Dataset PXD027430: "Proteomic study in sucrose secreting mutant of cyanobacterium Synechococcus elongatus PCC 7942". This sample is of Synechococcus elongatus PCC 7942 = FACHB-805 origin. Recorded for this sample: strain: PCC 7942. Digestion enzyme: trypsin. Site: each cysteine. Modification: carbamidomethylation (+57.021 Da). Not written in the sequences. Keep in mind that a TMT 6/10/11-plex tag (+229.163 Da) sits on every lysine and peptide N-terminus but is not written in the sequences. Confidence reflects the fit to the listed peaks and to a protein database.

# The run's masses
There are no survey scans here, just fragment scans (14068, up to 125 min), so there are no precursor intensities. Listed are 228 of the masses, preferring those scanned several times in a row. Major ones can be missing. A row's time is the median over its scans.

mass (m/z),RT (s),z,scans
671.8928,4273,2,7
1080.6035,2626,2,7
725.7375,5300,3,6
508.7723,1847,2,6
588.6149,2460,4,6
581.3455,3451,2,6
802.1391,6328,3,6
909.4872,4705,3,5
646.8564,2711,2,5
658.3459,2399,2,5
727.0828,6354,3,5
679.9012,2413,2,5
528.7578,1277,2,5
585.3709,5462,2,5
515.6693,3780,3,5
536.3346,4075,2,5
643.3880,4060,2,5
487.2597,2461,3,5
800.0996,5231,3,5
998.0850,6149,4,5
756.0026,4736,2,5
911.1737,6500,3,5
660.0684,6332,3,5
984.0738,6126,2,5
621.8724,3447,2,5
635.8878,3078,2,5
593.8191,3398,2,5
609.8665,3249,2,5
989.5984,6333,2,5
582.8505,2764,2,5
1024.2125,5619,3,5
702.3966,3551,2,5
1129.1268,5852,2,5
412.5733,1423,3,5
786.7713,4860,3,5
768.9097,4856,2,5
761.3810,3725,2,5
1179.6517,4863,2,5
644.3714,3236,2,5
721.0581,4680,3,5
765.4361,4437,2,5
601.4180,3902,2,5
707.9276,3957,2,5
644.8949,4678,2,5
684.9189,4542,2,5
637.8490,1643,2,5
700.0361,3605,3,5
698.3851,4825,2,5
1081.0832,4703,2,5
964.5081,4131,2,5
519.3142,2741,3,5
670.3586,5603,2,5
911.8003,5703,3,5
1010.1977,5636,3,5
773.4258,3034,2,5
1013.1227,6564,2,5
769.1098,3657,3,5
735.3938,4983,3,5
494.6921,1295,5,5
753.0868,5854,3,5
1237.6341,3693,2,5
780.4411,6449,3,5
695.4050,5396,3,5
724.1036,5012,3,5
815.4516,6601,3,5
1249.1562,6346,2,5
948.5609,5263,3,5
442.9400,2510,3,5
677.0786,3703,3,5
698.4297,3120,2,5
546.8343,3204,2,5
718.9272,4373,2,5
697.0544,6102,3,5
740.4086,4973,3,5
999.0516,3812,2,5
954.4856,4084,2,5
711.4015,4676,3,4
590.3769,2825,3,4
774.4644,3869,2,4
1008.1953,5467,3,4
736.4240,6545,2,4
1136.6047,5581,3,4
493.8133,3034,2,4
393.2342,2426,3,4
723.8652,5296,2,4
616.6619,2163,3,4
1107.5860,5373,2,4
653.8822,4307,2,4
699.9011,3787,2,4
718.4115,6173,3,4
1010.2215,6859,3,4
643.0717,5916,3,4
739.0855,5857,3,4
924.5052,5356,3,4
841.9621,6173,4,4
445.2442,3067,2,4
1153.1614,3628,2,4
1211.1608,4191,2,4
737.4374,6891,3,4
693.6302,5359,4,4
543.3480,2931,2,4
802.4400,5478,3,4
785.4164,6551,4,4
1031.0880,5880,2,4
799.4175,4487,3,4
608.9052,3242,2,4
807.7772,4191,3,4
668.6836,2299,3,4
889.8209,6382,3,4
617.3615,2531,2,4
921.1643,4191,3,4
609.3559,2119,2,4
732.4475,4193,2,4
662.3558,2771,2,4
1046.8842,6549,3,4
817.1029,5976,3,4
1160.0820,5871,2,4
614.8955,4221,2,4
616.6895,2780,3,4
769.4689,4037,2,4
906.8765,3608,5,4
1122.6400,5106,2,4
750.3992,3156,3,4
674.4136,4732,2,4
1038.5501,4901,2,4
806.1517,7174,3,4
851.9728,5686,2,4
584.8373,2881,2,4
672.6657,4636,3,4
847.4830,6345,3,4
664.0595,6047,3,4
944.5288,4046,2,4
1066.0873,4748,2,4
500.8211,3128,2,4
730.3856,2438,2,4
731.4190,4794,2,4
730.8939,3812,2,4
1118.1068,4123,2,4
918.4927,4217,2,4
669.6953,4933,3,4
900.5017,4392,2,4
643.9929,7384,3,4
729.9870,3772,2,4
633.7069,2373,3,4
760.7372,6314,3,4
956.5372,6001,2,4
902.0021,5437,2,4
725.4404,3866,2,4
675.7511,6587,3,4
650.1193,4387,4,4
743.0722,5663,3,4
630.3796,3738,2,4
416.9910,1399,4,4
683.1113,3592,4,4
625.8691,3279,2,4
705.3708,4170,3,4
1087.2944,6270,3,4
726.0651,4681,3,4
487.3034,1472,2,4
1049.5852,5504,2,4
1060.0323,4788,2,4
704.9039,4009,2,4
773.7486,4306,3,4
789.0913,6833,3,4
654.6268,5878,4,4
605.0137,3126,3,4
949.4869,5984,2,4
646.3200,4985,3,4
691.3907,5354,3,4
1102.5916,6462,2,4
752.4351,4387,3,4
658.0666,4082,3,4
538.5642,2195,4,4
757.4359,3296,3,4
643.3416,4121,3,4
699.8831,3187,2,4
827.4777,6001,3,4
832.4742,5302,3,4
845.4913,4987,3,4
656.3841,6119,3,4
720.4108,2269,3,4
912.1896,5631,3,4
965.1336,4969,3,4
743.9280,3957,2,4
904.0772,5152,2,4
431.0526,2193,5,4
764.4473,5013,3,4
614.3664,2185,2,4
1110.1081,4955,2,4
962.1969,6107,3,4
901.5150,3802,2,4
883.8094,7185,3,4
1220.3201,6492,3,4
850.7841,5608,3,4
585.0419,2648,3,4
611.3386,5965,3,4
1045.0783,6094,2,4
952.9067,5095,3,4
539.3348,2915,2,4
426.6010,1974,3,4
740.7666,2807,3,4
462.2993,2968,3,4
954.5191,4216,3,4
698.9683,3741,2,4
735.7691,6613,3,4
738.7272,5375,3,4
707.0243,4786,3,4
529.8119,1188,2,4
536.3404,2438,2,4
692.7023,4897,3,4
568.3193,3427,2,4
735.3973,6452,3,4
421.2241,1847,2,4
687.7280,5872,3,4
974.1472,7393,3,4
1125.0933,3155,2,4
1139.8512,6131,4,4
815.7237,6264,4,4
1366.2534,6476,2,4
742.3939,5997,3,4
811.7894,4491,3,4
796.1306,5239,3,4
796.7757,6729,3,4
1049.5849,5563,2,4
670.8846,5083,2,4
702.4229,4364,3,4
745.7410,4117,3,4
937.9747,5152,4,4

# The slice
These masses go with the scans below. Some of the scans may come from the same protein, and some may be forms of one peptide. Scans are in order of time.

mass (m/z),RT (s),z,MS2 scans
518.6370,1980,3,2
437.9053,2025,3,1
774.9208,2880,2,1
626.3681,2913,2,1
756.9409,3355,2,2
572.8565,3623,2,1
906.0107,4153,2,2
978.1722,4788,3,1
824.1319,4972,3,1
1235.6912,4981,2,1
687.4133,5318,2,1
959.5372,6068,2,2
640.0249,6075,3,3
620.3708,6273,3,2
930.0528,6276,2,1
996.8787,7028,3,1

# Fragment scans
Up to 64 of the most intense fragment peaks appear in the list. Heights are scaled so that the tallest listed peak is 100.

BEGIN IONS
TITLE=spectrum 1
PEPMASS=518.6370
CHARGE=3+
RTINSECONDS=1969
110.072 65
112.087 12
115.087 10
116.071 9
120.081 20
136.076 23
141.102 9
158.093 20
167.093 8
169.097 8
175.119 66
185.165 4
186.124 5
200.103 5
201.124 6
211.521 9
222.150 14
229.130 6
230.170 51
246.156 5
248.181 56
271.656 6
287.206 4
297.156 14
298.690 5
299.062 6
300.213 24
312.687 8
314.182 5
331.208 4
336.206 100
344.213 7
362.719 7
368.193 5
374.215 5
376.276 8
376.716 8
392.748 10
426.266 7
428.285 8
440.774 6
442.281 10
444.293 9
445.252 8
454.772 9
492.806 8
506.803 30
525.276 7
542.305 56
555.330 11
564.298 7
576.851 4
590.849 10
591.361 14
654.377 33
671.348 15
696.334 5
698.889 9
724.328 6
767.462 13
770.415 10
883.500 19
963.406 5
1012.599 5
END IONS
Possible peptides:
* GRLDLVEPAQAR: very strong, 99%
Source protein: TIGR04376 family protein (Synpcc7942_1701, Q31MI8)
Marked peaks:
112.087  imm(R-NH3)
141.102  internal-PA-CO
158.093  y1-NH3+
169.097  internal-PA
175.119  y1+
200.103  internal-AQ
222.150  b2++
229.130  y2-NH3+
230.170  cleaved tag
246.156  y2+
271.656  y5++
297.156  internal-PAQ
336.206  b4++
368.193  internal-PAQA
374.215  y3+
392.748  b5++
426.266  b2-NH3+
442.281  b6++
445.252  y4+
506.803  b7++
525.276  y5-NH3+
542.305  y5+
555.330  b8++
590.849  b9++
654.377  b4-NH3+
671.348  y6+
767.462  b5-NH3+
770.415  y7+
883.500  y8+
1012.599  b7+
Looks chimeric with: NYGCTHFIVGR/3 at m/z 518.27, with y3+ 331.208, y4+ 444.293, b3+ 564.298, y5+ 591.361, b4+ 724.328

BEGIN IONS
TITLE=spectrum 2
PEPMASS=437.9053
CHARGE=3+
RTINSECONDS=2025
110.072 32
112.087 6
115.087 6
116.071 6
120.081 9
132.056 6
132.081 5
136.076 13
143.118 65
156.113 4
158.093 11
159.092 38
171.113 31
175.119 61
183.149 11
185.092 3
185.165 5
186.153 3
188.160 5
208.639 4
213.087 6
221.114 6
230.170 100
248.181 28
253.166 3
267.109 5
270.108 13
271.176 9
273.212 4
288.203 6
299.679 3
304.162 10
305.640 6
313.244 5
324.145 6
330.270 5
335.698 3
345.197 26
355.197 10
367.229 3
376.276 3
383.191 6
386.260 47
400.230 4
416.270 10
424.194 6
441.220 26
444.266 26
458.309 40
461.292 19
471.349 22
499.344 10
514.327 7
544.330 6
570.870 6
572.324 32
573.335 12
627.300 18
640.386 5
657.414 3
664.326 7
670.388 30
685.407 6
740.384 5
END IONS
Possible peptides:
* DVQLWHER: very strong, 99%
Source protein: TIGR04376 family protein (Synpcc7942_1701, Q31MI8)
Marked peaks:
110.072  imm(H)
112.087  imm(R-NH3)
158.093  y1-NH3+
159.092  imm(W)
175.119  y1+
221.114  y3++
230.170  cleaved tag
304.162  y2+
305.640  y4-NH3++
345.197  b1+
416.270  a2+
424.194  y3-NH3+
441.220  y3+
444.266  b2+
544.330  a3+
572.324  b3+
627.300  y4+
657.414  a4+
685.407  b4+
740.384  y5+

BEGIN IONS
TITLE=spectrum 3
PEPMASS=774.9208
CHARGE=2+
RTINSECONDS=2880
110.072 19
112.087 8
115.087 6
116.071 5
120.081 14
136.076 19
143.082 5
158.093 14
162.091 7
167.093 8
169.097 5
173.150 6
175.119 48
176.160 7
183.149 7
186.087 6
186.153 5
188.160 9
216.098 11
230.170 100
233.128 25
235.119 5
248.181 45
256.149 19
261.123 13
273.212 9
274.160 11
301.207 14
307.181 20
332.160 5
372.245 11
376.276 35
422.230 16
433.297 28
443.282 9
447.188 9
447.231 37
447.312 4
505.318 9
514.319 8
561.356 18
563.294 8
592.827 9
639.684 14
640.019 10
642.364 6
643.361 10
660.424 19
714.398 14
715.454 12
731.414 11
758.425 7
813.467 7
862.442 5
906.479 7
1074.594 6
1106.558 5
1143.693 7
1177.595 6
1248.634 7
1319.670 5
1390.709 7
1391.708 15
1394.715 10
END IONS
Possible peptides:
* AAAAEAVSQFAQR: very strong, 99%
Source protein: non-specific serine/threonine protein kinase (Synpcc7942_1121, Q31P68)
Marked peaks:
112.087  imm(R-NH3)
120.081  imm(F)
158.093  y1-NH3+
175.119  y1+
230.170  cleaved tag
273.212  a1+
301.207  b1+
372.245  b2+
443.282  b3+
514.319  b4+
643.361  b5+
714.398  b6+
813.467  b7+
906.479  y8+
1106.558  y10+
1177.595  y11+
1248.634  y12+

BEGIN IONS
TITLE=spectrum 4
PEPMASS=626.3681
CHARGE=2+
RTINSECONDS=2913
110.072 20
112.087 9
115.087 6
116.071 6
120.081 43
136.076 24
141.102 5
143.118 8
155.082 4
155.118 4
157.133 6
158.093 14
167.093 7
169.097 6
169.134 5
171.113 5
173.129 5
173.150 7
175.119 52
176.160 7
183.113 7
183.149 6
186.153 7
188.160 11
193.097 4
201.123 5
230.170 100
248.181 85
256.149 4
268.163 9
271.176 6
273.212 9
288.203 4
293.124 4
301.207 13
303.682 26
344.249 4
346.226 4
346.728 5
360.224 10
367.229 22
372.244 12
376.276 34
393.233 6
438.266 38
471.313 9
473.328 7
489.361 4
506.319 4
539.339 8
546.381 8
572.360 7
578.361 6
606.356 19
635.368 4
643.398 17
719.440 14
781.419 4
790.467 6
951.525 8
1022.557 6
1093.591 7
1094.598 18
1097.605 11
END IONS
Possible peptides:
* AAVTAFSSLR: very strong, 99%
Source protein: N-acetylmuramic acid 6-phosphate etherase (murQ, O33701)
Marked peaks:
112.087  imm(R-NH3)
120.081  imm(F)
158.093  y1-NH3+
175.119  y1+
230.170  cleaved tag
271.176  y2-NH3+
273.212  a1+
288.203  y2+
301.207  b1+
344.249  a2+
372.244  b2+
471.313  b3+
572.360  b4+
643.398  b5+
781.419  y7+
790.467  b6+
951.525  y9+

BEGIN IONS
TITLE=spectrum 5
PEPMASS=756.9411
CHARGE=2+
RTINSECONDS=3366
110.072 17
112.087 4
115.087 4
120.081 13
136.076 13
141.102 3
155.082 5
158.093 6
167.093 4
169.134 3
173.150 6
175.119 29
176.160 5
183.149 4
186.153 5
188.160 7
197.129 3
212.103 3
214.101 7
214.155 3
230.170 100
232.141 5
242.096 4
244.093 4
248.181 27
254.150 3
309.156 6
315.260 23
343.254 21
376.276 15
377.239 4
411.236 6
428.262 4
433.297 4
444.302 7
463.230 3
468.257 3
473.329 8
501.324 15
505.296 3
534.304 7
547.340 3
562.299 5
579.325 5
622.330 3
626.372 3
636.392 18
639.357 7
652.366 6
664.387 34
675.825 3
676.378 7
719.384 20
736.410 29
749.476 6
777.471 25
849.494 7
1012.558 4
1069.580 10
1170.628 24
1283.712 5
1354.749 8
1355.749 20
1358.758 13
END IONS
Possible peptides:
* ITGYLPPGGPGVR: very strong, 99%
Source protein: Biotin carboxylase (accC, Q54755)
Marked peaks:
112.087  imm(R-NH3)
136.076  imm(Y)
155.082  internal-PG
158.093  y1-NH3+
175.119  y1+
212.103  internal-PGG
230.170  cleaved tag
254.150  internal-PGV
309.156  internal-PPGG
315.260  a1+
343.254  b1+
411.236  y4-NH3+
428.262  y4+
444.302  b2+
463.230  internal-PPGGPG
468.257  y5-NH3+
473.329  a3+
501.324  b3+
622.330  y7-NH3+
636.392  a4+
639.357  y7+
664.387  b4+
719.384  y8-NH3+
736.410  y8+
749.476  a5+
777.471  b5+
849.494  y9+
1012.558  y10+
1069.580  y11+
1170.628  y12+

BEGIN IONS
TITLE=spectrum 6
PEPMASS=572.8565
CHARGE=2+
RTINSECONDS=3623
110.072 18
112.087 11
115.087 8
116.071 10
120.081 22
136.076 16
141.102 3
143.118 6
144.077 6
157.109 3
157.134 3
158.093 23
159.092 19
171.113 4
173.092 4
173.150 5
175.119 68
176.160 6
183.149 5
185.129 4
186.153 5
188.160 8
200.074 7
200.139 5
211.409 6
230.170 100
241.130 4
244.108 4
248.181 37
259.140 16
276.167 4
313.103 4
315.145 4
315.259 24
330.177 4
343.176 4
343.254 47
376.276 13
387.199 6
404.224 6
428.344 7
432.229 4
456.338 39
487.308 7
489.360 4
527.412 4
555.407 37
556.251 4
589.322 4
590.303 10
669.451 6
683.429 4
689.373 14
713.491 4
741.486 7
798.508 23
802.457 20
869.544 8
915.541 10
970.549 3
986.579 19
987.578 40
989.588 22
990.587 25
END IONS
Possible peptides:
* LIVWGATR: very strong, 99%
Source protein: Biotin carboxylase (accC, Q54755)
Marked peaks:
112.087  imm(R-NH3)
157.109  y1-H2O+
158.093  y1-NH3+
159.092  imm(W)
173.092  internal-AT
175.119  y1+
230.170  cleaved tag
244.108  internal-WG
259.140  y2-NH3+
276.167  y2+
315.145  internal-WGA
315.259  a1+
330.177  y3-NH3+
343.176  internal-VWG
343.254  b1+
387.199  y4-NH3+
404.224  y4+
428.344  a2+
456.338  b2+
527.412  a3+
555.407  b3+
590.303  y5+
689.373  y6+
713.491  a4+
741.486  b4+
798.508  b5+
802.457  y7+
869.544  b6+

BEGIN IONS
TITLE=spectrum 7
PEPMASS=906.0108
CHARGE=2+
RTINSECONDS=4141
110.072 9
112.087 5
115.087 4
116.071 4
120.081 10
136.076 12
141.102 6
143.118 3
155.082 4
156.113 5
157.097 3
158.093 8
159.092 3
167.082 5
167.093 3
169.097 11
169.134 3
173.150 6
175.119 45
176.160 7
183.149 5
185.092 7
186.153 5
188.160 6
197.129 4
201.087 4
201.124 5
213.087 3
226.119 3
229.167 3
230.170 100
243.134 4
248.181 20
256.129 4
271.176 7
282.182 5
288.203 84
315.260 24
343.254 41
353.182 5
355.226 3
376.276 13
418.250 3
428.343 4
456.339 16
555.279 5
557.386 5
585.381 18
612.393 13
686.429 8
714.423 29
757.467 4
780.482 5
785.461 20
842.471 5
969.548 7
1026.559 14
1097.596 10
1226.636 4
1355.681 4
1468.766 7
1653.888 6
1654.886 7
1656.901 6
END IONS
Possible peptides:
* LLEEAPSPALSADLR: very strong, 99%
Source protein: Biotin carboxylase (accC, Q54755)
Marked peaks:
112.087  imm(R-NH3)
141.102  internal-AP-CO
157.097  internal-PS-CO
158.093  y1-NH3+
167.082  internal-PS-H2O
169.097  internal-AP
175.119  y1+
185.092  internal-PS
201.087  internal-EA
201.124  internal-LS
230.170  cleaved tag
243.134  internal-LE
256.129  internal-APS
271.176  y2-NH3+
282.182  internal-PAL
288.203  y2+
315.260  a1+
343.254  b1+
353.182  internal-APSP
428.343  a2+
456.339  b2+
555.279  internal-PALSAD
557.386  a3+
585.381  b3+
686.429  a4+
714.423  b4+
757.467  a5+
785.461  b5+
842.471  y8+
969.548  b7+
1026.559  y10+
1097.596  y11+
1226.636  y12+
1355.681  y13+
1468.766  y14+

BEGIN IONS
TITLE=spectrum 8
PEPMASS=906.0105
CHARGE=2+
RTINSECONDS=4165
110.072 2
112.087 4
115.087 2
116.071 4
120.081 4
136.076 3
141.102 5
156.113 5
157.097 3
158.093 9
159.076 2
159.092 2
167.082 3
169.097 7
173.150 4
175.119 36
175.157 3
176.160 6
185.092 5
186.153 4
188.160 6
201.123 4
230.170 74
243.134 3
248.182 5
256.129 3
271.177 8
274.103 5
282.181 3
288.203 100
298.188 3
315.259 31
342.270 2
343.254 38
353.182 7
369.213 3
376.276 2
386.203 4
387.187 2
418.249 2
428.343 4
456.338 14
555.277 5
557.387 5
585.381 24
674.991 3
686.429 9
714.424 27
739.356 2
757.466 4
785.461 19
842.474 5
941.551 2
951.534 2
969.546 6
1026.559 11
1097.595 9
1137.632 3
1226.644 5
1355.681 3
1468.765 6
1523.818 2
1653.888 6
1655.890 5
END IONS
The same precursor as scan 7 and at about the same time. Shared peaks include scan 7's y1+, y2+, y8+, y10+, y11+, y12+, y13+ and y14+.
Possible peptides:
* LLEEAPSPALSADLR: very strong, 99%
Source protein: Biotin carboxylase (accC, Q54755)
Marked peaks:
112.087  imm(R-NH3)
141.102  internal-AP-CO
157.097  internal-PS-CO
158.093  y1-NH3+
159.076  internal-SA
167.082  internal-PS-H2O
169.097  internal-AP
175.119  y1+
185.092  internal-PS
201.123  internal-LS
230.170  cleaved tag
243.134  internal-LE
256.129  internal-APS
271.177  y2-NH3+
274.103  internal-SAD
282.181  internal-PAL
288.203  y2+
315.259  a1+
343.254  b1+
353.182  internal-APSP
369.213  internal-SPAL
386.203  y3-NH3+
387.187  internal-LSAD
428.343  a2+
456.338  b2+
555.277  internal-PALSAD
557.387  a3+
585.381  b3+
686.429  a4+
714.424  b4+
757.466  a5+
785.461  b5+
842.474  y8+
941.551  a7+
951.534  b7-H2O+
969.546  b7+
1026.559  y10+
1097.595  y11+
1137.632  b9+
1226.644  y12+
1355.681  y13+
1468.765  y14+
1523.818  b13+

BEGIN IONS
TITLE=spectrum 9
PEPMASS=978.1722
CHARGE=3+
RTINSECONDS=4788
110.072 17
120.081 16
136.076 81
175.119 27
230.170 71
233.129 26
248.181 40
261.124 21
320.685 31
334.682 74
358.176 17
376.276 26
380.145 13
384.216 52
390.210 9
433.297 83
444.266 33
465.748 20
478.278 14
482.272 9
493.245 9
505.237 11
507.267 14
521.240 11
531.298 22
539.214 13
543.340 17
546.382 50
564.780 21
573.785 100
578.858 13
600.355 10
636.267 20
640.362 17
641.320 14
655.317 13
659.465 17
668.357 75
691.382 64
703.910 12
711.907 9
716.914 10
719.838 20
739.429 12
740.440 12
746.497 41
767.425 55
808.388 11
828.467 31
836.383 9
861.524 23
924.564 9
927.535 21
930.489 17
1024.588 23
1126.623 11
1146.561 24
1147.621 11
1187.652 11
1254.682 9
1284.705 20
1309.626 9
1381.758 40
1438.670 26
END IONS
Possible peptides:
* VDSHVYTDYEIPPYYDSLIGK: very strong, 99%
Source protein: Biotin carboxylase (accC, Q54755)
Marked peaks:
110.072  imm(H)
136.076  imm(Y)
230.170  cleaved tag
233.129  internal-PY-CO
261.124  internal-PY
334.682  b4++
358.176  internal-PPY
376.276  y1+
380.145  internal-YTD
384.216  b5++
433.297  y2+
444.266  b2+
465.748  b6++
507.267  b7-H2O++
521.240  internal-PPYY
531.298  b3+
539.214  internal-PYYD
546.382  y3+
564.780  b8-H2O++
573.785  b8++
636.267  internal-PPYYD
640.362  a4+
655.317  b9++
659.465  y4+
668.357  b4+
691.382  y10++
719.838  b10++
739.429  a5+
746.497  y5+
767.425  b5+
861.524  y6+
930.489  b6+
1024.588  y7+
1146.561  b8+
1187.652  y8+
1284.705  y9+
1309.626  b9+
1381.758  y10+
1438.670  b10+

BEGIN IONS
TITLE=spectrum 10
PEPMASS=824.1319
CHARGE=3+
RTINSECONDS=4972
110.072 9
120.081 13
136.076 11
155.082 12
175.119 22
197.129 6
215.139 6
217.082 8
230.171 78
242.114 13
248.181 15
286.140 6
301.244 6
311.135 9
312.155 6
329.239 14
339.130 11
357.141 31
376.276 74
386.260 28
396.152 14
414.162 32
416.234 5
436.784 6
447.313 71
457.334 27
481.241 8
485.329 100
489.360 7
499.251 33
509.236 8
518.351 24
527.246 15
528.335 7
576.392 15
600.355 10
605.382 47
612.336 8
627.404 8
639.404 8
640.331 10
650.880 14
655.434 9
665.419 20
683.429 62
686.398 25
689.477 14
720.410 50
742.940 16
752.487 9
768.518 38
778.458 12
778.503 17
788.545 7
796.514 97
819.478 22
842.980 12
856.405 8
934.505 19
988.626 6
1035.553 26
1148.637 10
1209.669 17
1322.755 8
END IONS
Possible peptides:
* VGVPTIPGSDGLLTDVDSAAK: very strong, 99%
Source protein: Biotin carboxylase (accC, Q54755)
Marked peaks:
155.082  internal-PG
197.129  internal-VP
215.139  internal-TI
217.082  internal-TD
230.171  cleaved tag
242.114  internal-PGS
286.140  internal-DGL
301.244  a1+
329.239  b1+
357.141  internal-PGSD
376.276  y1+
386.260  b2+
414.162  internal-PGSDG
447.313  y2+
457.334  a3+
485.329  b3+
518.351  y3+
527.246  internal-PGSDGL
605.382  y4+
655.434  a5+
665.419  b5-H2O+
683.429  b5+
720.410  y5+
768.518  a6+
778.503  b6-H2O+
796.514  b6+
819.478  y6+
934.505  y7+
1035.553  y8+
1148.637  y9+
1209.669  b11+
1322.755  b12+
Looks chimeric with: ADKVPTETALAEVLSLK/3 at m/z 824.83, with b2+ 416.234, y2+ 489.360, y3+ 576.392, y4+ 689.477, y5+ 788.545, y7+ 988.626

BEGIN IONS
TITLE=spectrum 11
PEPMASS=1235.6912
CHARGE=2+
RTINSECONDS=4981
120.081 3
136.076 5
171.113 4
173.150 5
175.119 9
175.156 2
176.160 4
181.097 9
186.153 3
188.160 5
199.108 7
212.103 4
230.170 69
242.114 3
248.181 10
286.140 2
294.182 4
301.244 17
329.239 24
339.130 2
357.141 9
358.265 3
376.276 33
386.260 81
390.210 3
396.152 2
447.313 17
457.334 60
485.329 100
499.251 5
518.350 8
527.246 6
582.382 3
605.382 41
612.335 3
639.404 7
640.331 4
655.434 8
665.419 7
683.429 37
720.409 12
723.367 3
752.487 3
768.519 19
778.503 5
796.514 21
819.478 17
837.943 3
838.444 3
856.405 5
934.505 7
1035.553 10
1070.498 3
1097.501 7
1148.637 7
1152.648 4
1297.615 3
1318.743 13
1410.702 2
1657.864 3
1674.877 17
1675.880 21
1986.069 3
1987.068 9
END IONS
The same neutral mass as scan 10, in a different charge state and at about the same time. The peaks in common include scan 10's y2+, y3+, y4+, y5+, y6+, y7+, y8+ and y9+.
Possible peptides:
* VGVPTIPGSDGLLTDVDSAAK: very strong, 99%
Source protein: Biotin carboxylase (accC, Q54755)
Marked peaks:
171.113  internal-GL
181.097  internal-PT-H2O
199.108  internal-PT
230.170  cleaved tag
242.114  internal-PGS
286.140  internal-DGL
301.244  a1+
329.239  b1+
357.141  internal-PGSD
358.265  a2+
376.276  y1+
386.260  b2+
447.313  y2+
457.334  a3+
485.329  b3+
518.350  y3+
527.246  internal-PGSDGL
582.382  b4+
605.382  y4+
655.434  a5+
665.419  b5-H2O+
683.429  b5+
720.409  y5+
768.519  a6+
778.503  b6-H2O+
796.514  b6+
819.478  y6+
837.943  y15++
838.444  y15++ isotope
934.505  y7+
1035.553  y8+
1148.637  y9+
1152.648  b10+
1318.743  y11+
1657.864  y15-NH3+
1674.877  y15+
1675.880  y15+ isotope
1986.069  y18+

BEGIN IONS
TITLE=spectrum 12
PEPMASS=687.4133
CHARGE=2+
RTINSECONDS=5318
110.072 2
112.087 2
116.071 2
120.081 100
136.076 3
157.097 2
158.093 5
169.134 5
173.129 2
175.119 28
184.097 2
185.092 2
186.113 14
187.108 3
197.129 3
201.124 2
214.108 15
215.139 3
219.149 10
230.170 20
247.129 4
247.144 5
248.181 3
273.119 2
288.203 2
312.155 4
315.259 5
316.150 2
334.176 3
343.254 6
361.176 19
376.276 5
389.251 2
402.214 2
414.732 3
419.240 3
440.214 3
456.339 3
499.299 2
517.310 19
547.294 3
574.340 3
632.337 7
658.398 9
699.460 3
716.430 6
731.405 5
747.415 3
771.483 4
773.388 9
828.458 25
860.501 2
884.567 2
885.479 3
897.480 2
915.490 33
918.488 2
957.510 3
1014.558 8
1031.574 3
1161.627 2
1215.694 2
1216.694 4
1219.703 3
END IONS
Possible peptides:
* ILSDLLSIDR: very strong, 99%
Source protein: N-acetylmuramic acid 6-phosphate etherase (murQ, O33701)
Marked peaks:
112.087  imm(R-NH3)
158.093  y1-NH3+
175.119  y1+
230.170  cleaved tag
273.119  y2-NH3+
315.259  a1+
343.254  b1+
456.339  b2+
658.398  b4+
716.430  y6+
771.483  b5+
884.567  b6+
918.488  y8+
1031.574  y9+

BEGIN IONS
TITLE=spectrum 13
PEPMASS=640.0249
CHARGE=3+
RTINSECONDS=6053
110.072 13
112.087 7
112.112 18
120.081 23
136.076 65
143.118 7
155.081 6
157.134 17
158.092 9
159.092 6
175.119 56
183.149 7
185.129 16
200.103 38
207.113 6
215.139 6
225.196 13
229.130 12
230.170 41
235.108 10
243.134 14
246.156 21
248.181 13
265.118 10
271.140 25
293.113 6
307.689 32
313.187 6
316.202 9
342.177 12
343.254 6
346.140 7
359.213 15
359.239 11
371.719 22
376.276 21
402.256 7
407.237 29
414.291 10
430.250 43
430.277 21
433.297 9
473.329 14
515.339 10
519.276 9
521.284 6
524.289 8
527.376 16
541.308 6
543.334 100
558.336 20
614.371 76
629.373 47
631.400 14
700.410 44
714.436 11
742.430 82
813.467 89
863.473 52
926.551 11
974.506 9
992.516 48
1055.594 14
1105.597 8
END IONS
Possible peptides:
* EAIAQAIEYAAQAIAR: very strong, 99%
Source protein: N-acetylmuramic acid 6-phosphate etherase (murQ, O33701)
Marked peaks:
112.087  imm(R-NH3)
136.076  imm(Y)
157.134  internal-AI-CO
158.092  y1-NH3+
175.119  y1+
185.129  internal-AI
200.103  internal-AQ
207.113  internal-YA-CO
215.139  internal-IE-CO
229.130  y2-NH3+
230.170  cleaved tag
235.108  internal-YA
243.134  internal-IE
246.156  y2+
265.118  internal-EY-CO
271.140  internal-AQA
293.113  internal-EY
313.187  internal-IAQ
342.177  internal-AAQA
359.213  b1+
359.239  y3+
402.256  a2+
430.250  b2+
430.277  y4+
515.339  a3+
541.308  y5-NH3+
543.334  b3+
558.336  y5+
614.371  b4+
629.373  y6+
700.410  y7+
714.436  a5+
742.430  b5+
813.467  b6+
863.473  y8+
926.551  b7+
974.506  y9-H2O+
992.516  y9+
1055.594  b8+
1105.597  y10+

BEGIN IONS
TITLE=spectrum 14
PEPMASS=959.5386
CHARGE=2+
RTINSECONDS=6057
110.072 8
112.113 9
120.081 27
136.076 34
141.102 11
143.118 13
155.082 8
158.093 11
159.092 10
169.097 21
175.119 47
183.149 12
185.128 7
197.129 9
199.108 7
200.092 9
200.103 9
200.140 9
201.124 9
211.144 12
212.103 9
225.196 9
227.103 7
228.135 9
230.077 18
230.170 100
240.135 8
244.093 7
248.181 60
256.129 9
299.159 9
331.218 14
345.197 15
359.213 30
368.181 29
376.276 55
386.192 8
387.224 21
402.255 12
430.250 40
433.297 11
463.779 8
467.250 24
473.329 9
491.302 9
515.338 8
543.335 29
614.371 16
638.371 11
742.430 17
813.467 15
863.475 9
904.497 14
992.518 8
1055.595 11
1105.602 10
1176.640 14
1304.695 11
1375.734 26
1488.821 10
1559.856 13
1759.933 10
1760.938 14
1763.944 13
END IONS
The same neutral mass as scan 13, in a different charge state and at about the same time. The peaks in common include scan 13's b4+, b5+, b6+, b8+, y1+, y8+, y9+ and y10+.
Possible peptides:
* EAIAQAIEYAAQAIAR: strong, 90%
Source protein: N-acetylmuramic acid 6-phosphate etherase (murQ, O33701)
Marked peaks:
136.076  imm(Y)
158.093  y1-NH3+
175.119  y1+
230.170  cleaved tag
331.218  a1+
359.213  b1+
402.255  a2+
430.250  b2+
515.338  a3+
543.335  b3+
614.371  b4+
742.430  b5+
813.467  b6+
863.475  y8+
992.518  y9+
1055.595  b8+
1105.602  y10+
1176.640  y11+
1304.695  y12+
1375.734  y13+
1488.821  y14+

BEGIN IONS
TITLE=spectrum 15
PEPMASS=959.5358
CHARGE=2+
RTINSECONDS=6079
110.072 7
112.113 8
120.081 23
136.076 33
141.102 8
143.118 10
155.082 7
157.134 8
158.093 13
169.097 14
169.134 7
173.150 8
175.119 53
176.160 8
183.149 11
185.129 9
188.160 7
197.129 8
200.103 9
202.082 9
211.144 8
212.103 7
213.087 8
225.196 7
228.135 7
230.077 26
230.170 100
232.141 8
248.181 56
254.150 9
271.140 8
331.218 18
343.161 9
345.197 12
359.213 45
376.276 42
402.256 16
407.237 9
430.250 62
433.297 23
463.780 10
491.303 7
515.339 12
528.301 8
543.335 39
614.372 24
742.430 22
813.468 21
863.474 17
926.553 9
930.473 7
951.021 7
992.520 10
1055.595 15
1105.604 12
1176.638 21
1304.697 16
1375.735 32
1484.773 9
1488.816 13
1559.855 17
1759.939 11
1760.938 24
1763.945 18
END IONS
Same neutral mass as scan 13, at another charge and at about the same time. Shared peaks include scan 13's b5+, b6+, b7+, b8+, y1+, y8+, y9+ and y10+.
Possible peptides:
* EAIAQAIEYAAQAIAR: very strong, 99%
Source protein: N-acetylmuramic acid 6-phosphate etherase (murQ, O33701)
Marked peaks:
136.076  imm(Y)
157.134  internal-AI-CO
158.093  y1-NH3+
175.119  y1+
185.129  internal-AI
200.103  internal-AQ
230.170  cleaved tag
271.140  internal-AQA
331.218  a1+
359.213  b1+
402.256  a2+
430.250  b2+
515.339  a3+
543.335  b3+
614.372  b4+
742.430  b5+
813.468  b6+
863.474  y8+
926.553  b7+
951.021  prec-NH3++
992.520  y9+
1055.595  b8+
1105.604  y10+
1176.638  y11+
1304.697  y12+
1375.735  y13+

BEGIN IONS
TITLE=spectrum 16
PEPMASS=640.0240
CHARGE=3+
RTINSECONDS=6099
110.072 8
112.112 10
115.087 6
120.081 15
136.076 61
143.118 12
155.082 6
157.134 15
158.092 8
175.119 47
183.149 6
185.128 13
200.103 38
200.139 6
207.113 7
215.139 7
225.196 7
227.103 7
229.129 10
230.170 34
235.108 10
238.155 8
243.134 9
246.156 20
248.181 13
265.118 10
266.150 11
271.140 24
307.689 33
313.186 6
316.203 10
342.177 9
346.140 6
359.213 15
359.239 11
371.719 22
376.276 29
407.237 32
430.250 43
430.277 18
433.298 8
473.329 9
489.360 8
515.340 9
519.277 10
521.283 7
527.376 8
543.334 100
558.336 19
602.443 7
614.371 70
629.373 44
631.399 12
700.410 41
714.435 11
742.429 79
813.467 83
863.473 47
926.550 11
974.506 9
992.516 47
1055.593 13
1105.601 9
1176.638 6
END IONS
Same precursor as scan 13. Recurring here: that scan's y3+, y4+, y5+, y6+, y7+, y8+, y9+ and y10+.
Possible peptides:
* EAIAQAIEYAAQAIAR: very strong, 99%
Source protein: N-acetylmuramic acid 6-phosphate etherase (murQ, O33701)
Marked peaks:
136.076  imm(Y)
157.134  internal-AI-CO
158.092  y1-NH3+
175.119  y1+
185.128  internal-AI
200.103  internal-AQ
207.113  internal-YA-CO
215.139  internal-IE-CO
229.129  y2-NH3+
230.170  cleaved tag
235.108  internal-YA
243.134  internal-IE
246.156  y2+
271.140  internal-AQA
313.186  internal-IAQ
342.177  internal-AAQA
359.213  b1+
359.239  y3+
430.250  b2+
430.277  y4+
515.340  a3+
543.334  b3+
558.336  y5+
614.371  b4+
629.373  y6+
700.410  y7+
714.435  a5+
742.429  b5+
813.467  b6+
863.473  y8+
926.550  b7+
974.506  y9-H2O+
992.516  y9+
1055.593  b8+
1105.601  y10+
1176.638  y11+

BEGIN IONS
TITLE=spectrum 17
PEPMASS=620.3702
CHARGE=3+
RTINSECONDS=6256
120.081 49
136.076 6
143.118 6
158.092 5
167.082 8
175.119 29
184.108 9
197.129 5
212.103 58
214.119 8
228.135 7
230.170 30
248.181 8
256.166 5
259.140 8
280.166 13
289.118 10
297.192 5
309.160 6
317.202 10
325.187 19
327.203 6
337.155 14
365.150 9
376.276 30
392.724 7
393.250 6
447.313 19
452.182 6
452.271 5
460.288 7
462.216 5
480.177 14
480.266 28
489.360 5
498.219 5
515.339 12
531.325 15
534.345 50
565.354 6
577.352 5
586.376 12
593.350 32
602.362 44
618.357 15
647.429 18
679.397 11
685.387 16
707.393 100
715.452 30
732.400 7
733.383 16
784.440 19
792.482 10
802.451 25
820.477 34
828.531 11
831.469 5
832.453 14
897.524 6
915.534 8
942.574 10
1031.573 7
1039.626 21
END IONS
Possible peptides:
* SYLNIPNIIAAALTR: very strong, 99%
Source protein: Biotin carboxylase (accC, Q54755)
Marked peaks:
136.076  imm(Y)
158.092  y1-NH3+
175.119  y1+
184.108  internal-PN-CO
212.103  internal-PN
214.119  internal-AAA
228.135  internal-LN
230.170  cleaved tag
256.166  internal-IAA
259.140  y2-NH3+
317.202  b1+
325.187  internal-NIP
327.203  internal-IAAA
452.271  a2+
460.288  y4+
480.266  b2+
531.325  y5+
565.354  a3+
593.350  b3+
602.362  y6+
679.397  a4+
707.393  b4+
715.452  y7+
792.482  a5+
820.477  b5+
828.531  y8+
942.574  y9+
1031.573  b7+
1039.626  y10+

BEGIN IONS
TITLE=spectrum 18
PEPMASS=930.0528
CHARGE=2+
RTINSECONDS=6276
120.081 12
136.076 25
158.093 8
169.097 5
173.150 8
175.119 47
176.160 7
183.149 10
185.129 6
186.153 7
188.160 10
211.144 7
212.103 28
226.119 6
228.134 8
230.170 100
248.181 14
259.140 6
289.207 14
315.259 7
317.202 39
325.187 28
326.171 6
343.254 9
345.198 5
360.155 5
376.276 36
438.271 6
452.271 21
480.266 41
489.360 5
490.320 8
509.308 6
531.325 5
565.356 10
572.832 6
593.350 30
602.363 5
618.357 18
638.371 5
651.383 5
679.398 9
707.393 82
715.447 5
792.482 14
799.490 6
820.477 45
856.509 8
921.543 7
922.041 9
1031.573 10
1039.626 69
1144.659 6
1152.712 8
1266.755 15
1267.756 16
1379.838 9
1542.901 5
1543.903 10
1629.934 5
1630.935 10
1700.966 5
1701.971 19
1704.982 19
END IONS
The same neutral mass as scan 17, in a different charge state and at about the same time. The peaks in common include scan 17's b4+, b5+, b7+, y1+, y5+, y6+, y7+ and y10+.
Possible peptides:
* SYLNIPNIIAAALTR: very strong, 99%
Source protein: Biotin carboxylase (accC, Q54755)
Marked peaks:
136.076  imm(Y)
158.093  y1-NH3+
175.119  y1+
183.149  internal-IP-CO
185.129  internal-IA
211.144  internal-IP
212.103  internal-PN
228.134  internal-LN
230.170  cleaved tag
259.140  y2-NH3+
289.207  a1+
317.202  b1+
325.187  internal-NIP
438.271  internal-LNIP
452.271  a2+
480.266  b2+
509.308  internal-PNIIA
531.325  y5+
565.356  a3+
593.350  b3+
602.363  y6+
679.398  a4+
707.393  b4+
715.447  y7+
792.482  a5+
820.477  b5+
921.543  prec-NH3++
922.041  prec-NH3++ isotope
1031.573  b7+
1039.626  y10+
1144.659  b8+
1152.712  y11+
1266.755  y12+
1267.756  y12+ isotope
1379.838  y13+
1542.901  y14+

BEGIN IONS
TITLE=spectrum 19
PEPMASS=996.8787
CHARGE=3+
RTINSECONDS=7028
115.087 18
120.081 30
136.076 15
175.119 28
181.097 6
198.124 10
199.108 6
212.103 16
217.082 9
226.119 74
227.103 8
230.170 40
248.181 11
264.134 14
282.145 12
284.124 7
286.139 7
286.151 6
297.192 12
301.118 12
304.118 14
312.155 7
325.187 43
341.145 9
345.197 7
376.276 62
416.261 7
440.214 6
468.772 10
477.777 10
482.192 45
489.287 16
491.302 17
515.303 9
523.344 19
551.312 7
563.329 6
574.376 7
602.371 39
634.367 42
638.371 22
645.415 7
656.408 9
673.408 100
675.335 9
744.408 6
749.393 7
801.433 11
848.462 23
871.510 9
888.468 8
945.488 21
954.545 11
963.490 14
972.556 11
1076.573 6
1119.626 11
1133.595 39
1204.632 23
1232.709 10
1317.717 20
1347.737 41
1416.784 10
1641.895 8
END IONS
Possible peptides:
* GTTLAPTTFLDPQVLAGLDVDAFLQR: very strong, 99%
Source protein: Prolyl 4-hydroxylase alpha subunit Fe(2+) 2OG dioxygenase domain-containing protein (Synpcc7942_1895, Q31LZ4)
Marked peaks:
120.081  imm(F)
175.119  y1+
181.097  internal-PT-H2O
198.124  internal-PQ-CO
199.108  internal-PT
226.119  internal-PQ
230.170  cleaved tag
286.139  internal-GLD
286.151  y2-NH3+
325.187  internal-PQV
341.145  internal-DPQ
416.261  y3+
440.214  internal-DPQV
489.287  b3+
563.329  y4+
574.376  a4+
602.371  b4+
634.367  y5+
645.415  a5+
673.408  b5+
675.335  internal-PTTFLD
749.393  y6+
848.462  y7+
871.510  b7+
954.545  b8-H2O+
963.490  y8+
972.556  b8+
1076.573  y9+
1119.626  b9+
1133.595  y10+
1204.632  y11+
1232.709  b10+
1317.717  y12+
1347.737  b11+
1416.784  y13+
1641.895  y15+

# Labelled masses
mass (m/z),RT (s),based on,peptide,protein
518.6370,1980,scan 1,GRLDLVEPAQAR,TIGR04376 family protein (Q31MI8)
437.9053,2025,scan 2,DVQLWHER,TIGR04376 family protein (Q31MI8)
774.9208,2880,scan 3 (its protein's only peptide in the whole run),AAAAEAVSQFAQR,non-specific serine/threonine protein kinase (Q31P68) (rests on one peptide)
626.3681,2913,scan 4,AAVTAFSSLR,murQ
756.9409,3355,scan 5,ITGYLPPGGPGVR,accC
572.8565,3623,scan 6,LIVWGATR,accC
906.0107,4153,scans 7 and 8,LLEEAPSPALSADLR,accC
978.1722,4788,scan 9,VDSHVYTDYEIPPYYDSLIGK,accC
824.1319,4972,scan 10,VGVPTIPGSDGLLTDVDSAAK,accC
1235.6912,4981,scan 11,VGVPTIPGSDGLLTDVDSAAK,accC
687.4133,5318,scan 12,ILSDLLSIDR,murQ
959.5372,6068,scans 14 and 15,EAIAQAIEYAAQAIAR,murQ
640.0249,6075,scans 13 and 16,EAIAQAIEYAAQAIAR,murQ
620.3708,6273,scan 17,SYLNIPNIIAAALTR,accC
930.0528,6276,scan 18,SYLNIPNIIAAALTR,accC
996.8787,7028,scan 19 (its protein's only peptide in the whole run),GTTLAPTTFLDPQVLAGLDVDAFLQR,Prolyl 4-hydroxylase alpha subunit Fe(2+) 2OG dioxygenase domain-containing protein (Q31LZ4) (rests on one peptide)

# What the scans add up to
- Scans 1 and 2: 2 peptides of TIGR04376 family protein (Synpcc7942_1701, Q31MI8). These scans cover residues 65-72 and 80-91 of its 178 residues.
- Scans 4, 12, 13, 14, 15 and 16: 3 peptides of N-acetylmuramic acid 6-phosphate etherase (murQ, O33701). These scans cover residues 51-66, 246-255 and 298-307 of its 307 residues.
- Scans 5, 6, 7, 8, 9, 10, 11, 17 and 18: 6 peptides of Biotin carboxylase (accC, Q54755). These scans cover residues 60-74, 127-147, 239-253 and 356-397 of its 453 residues.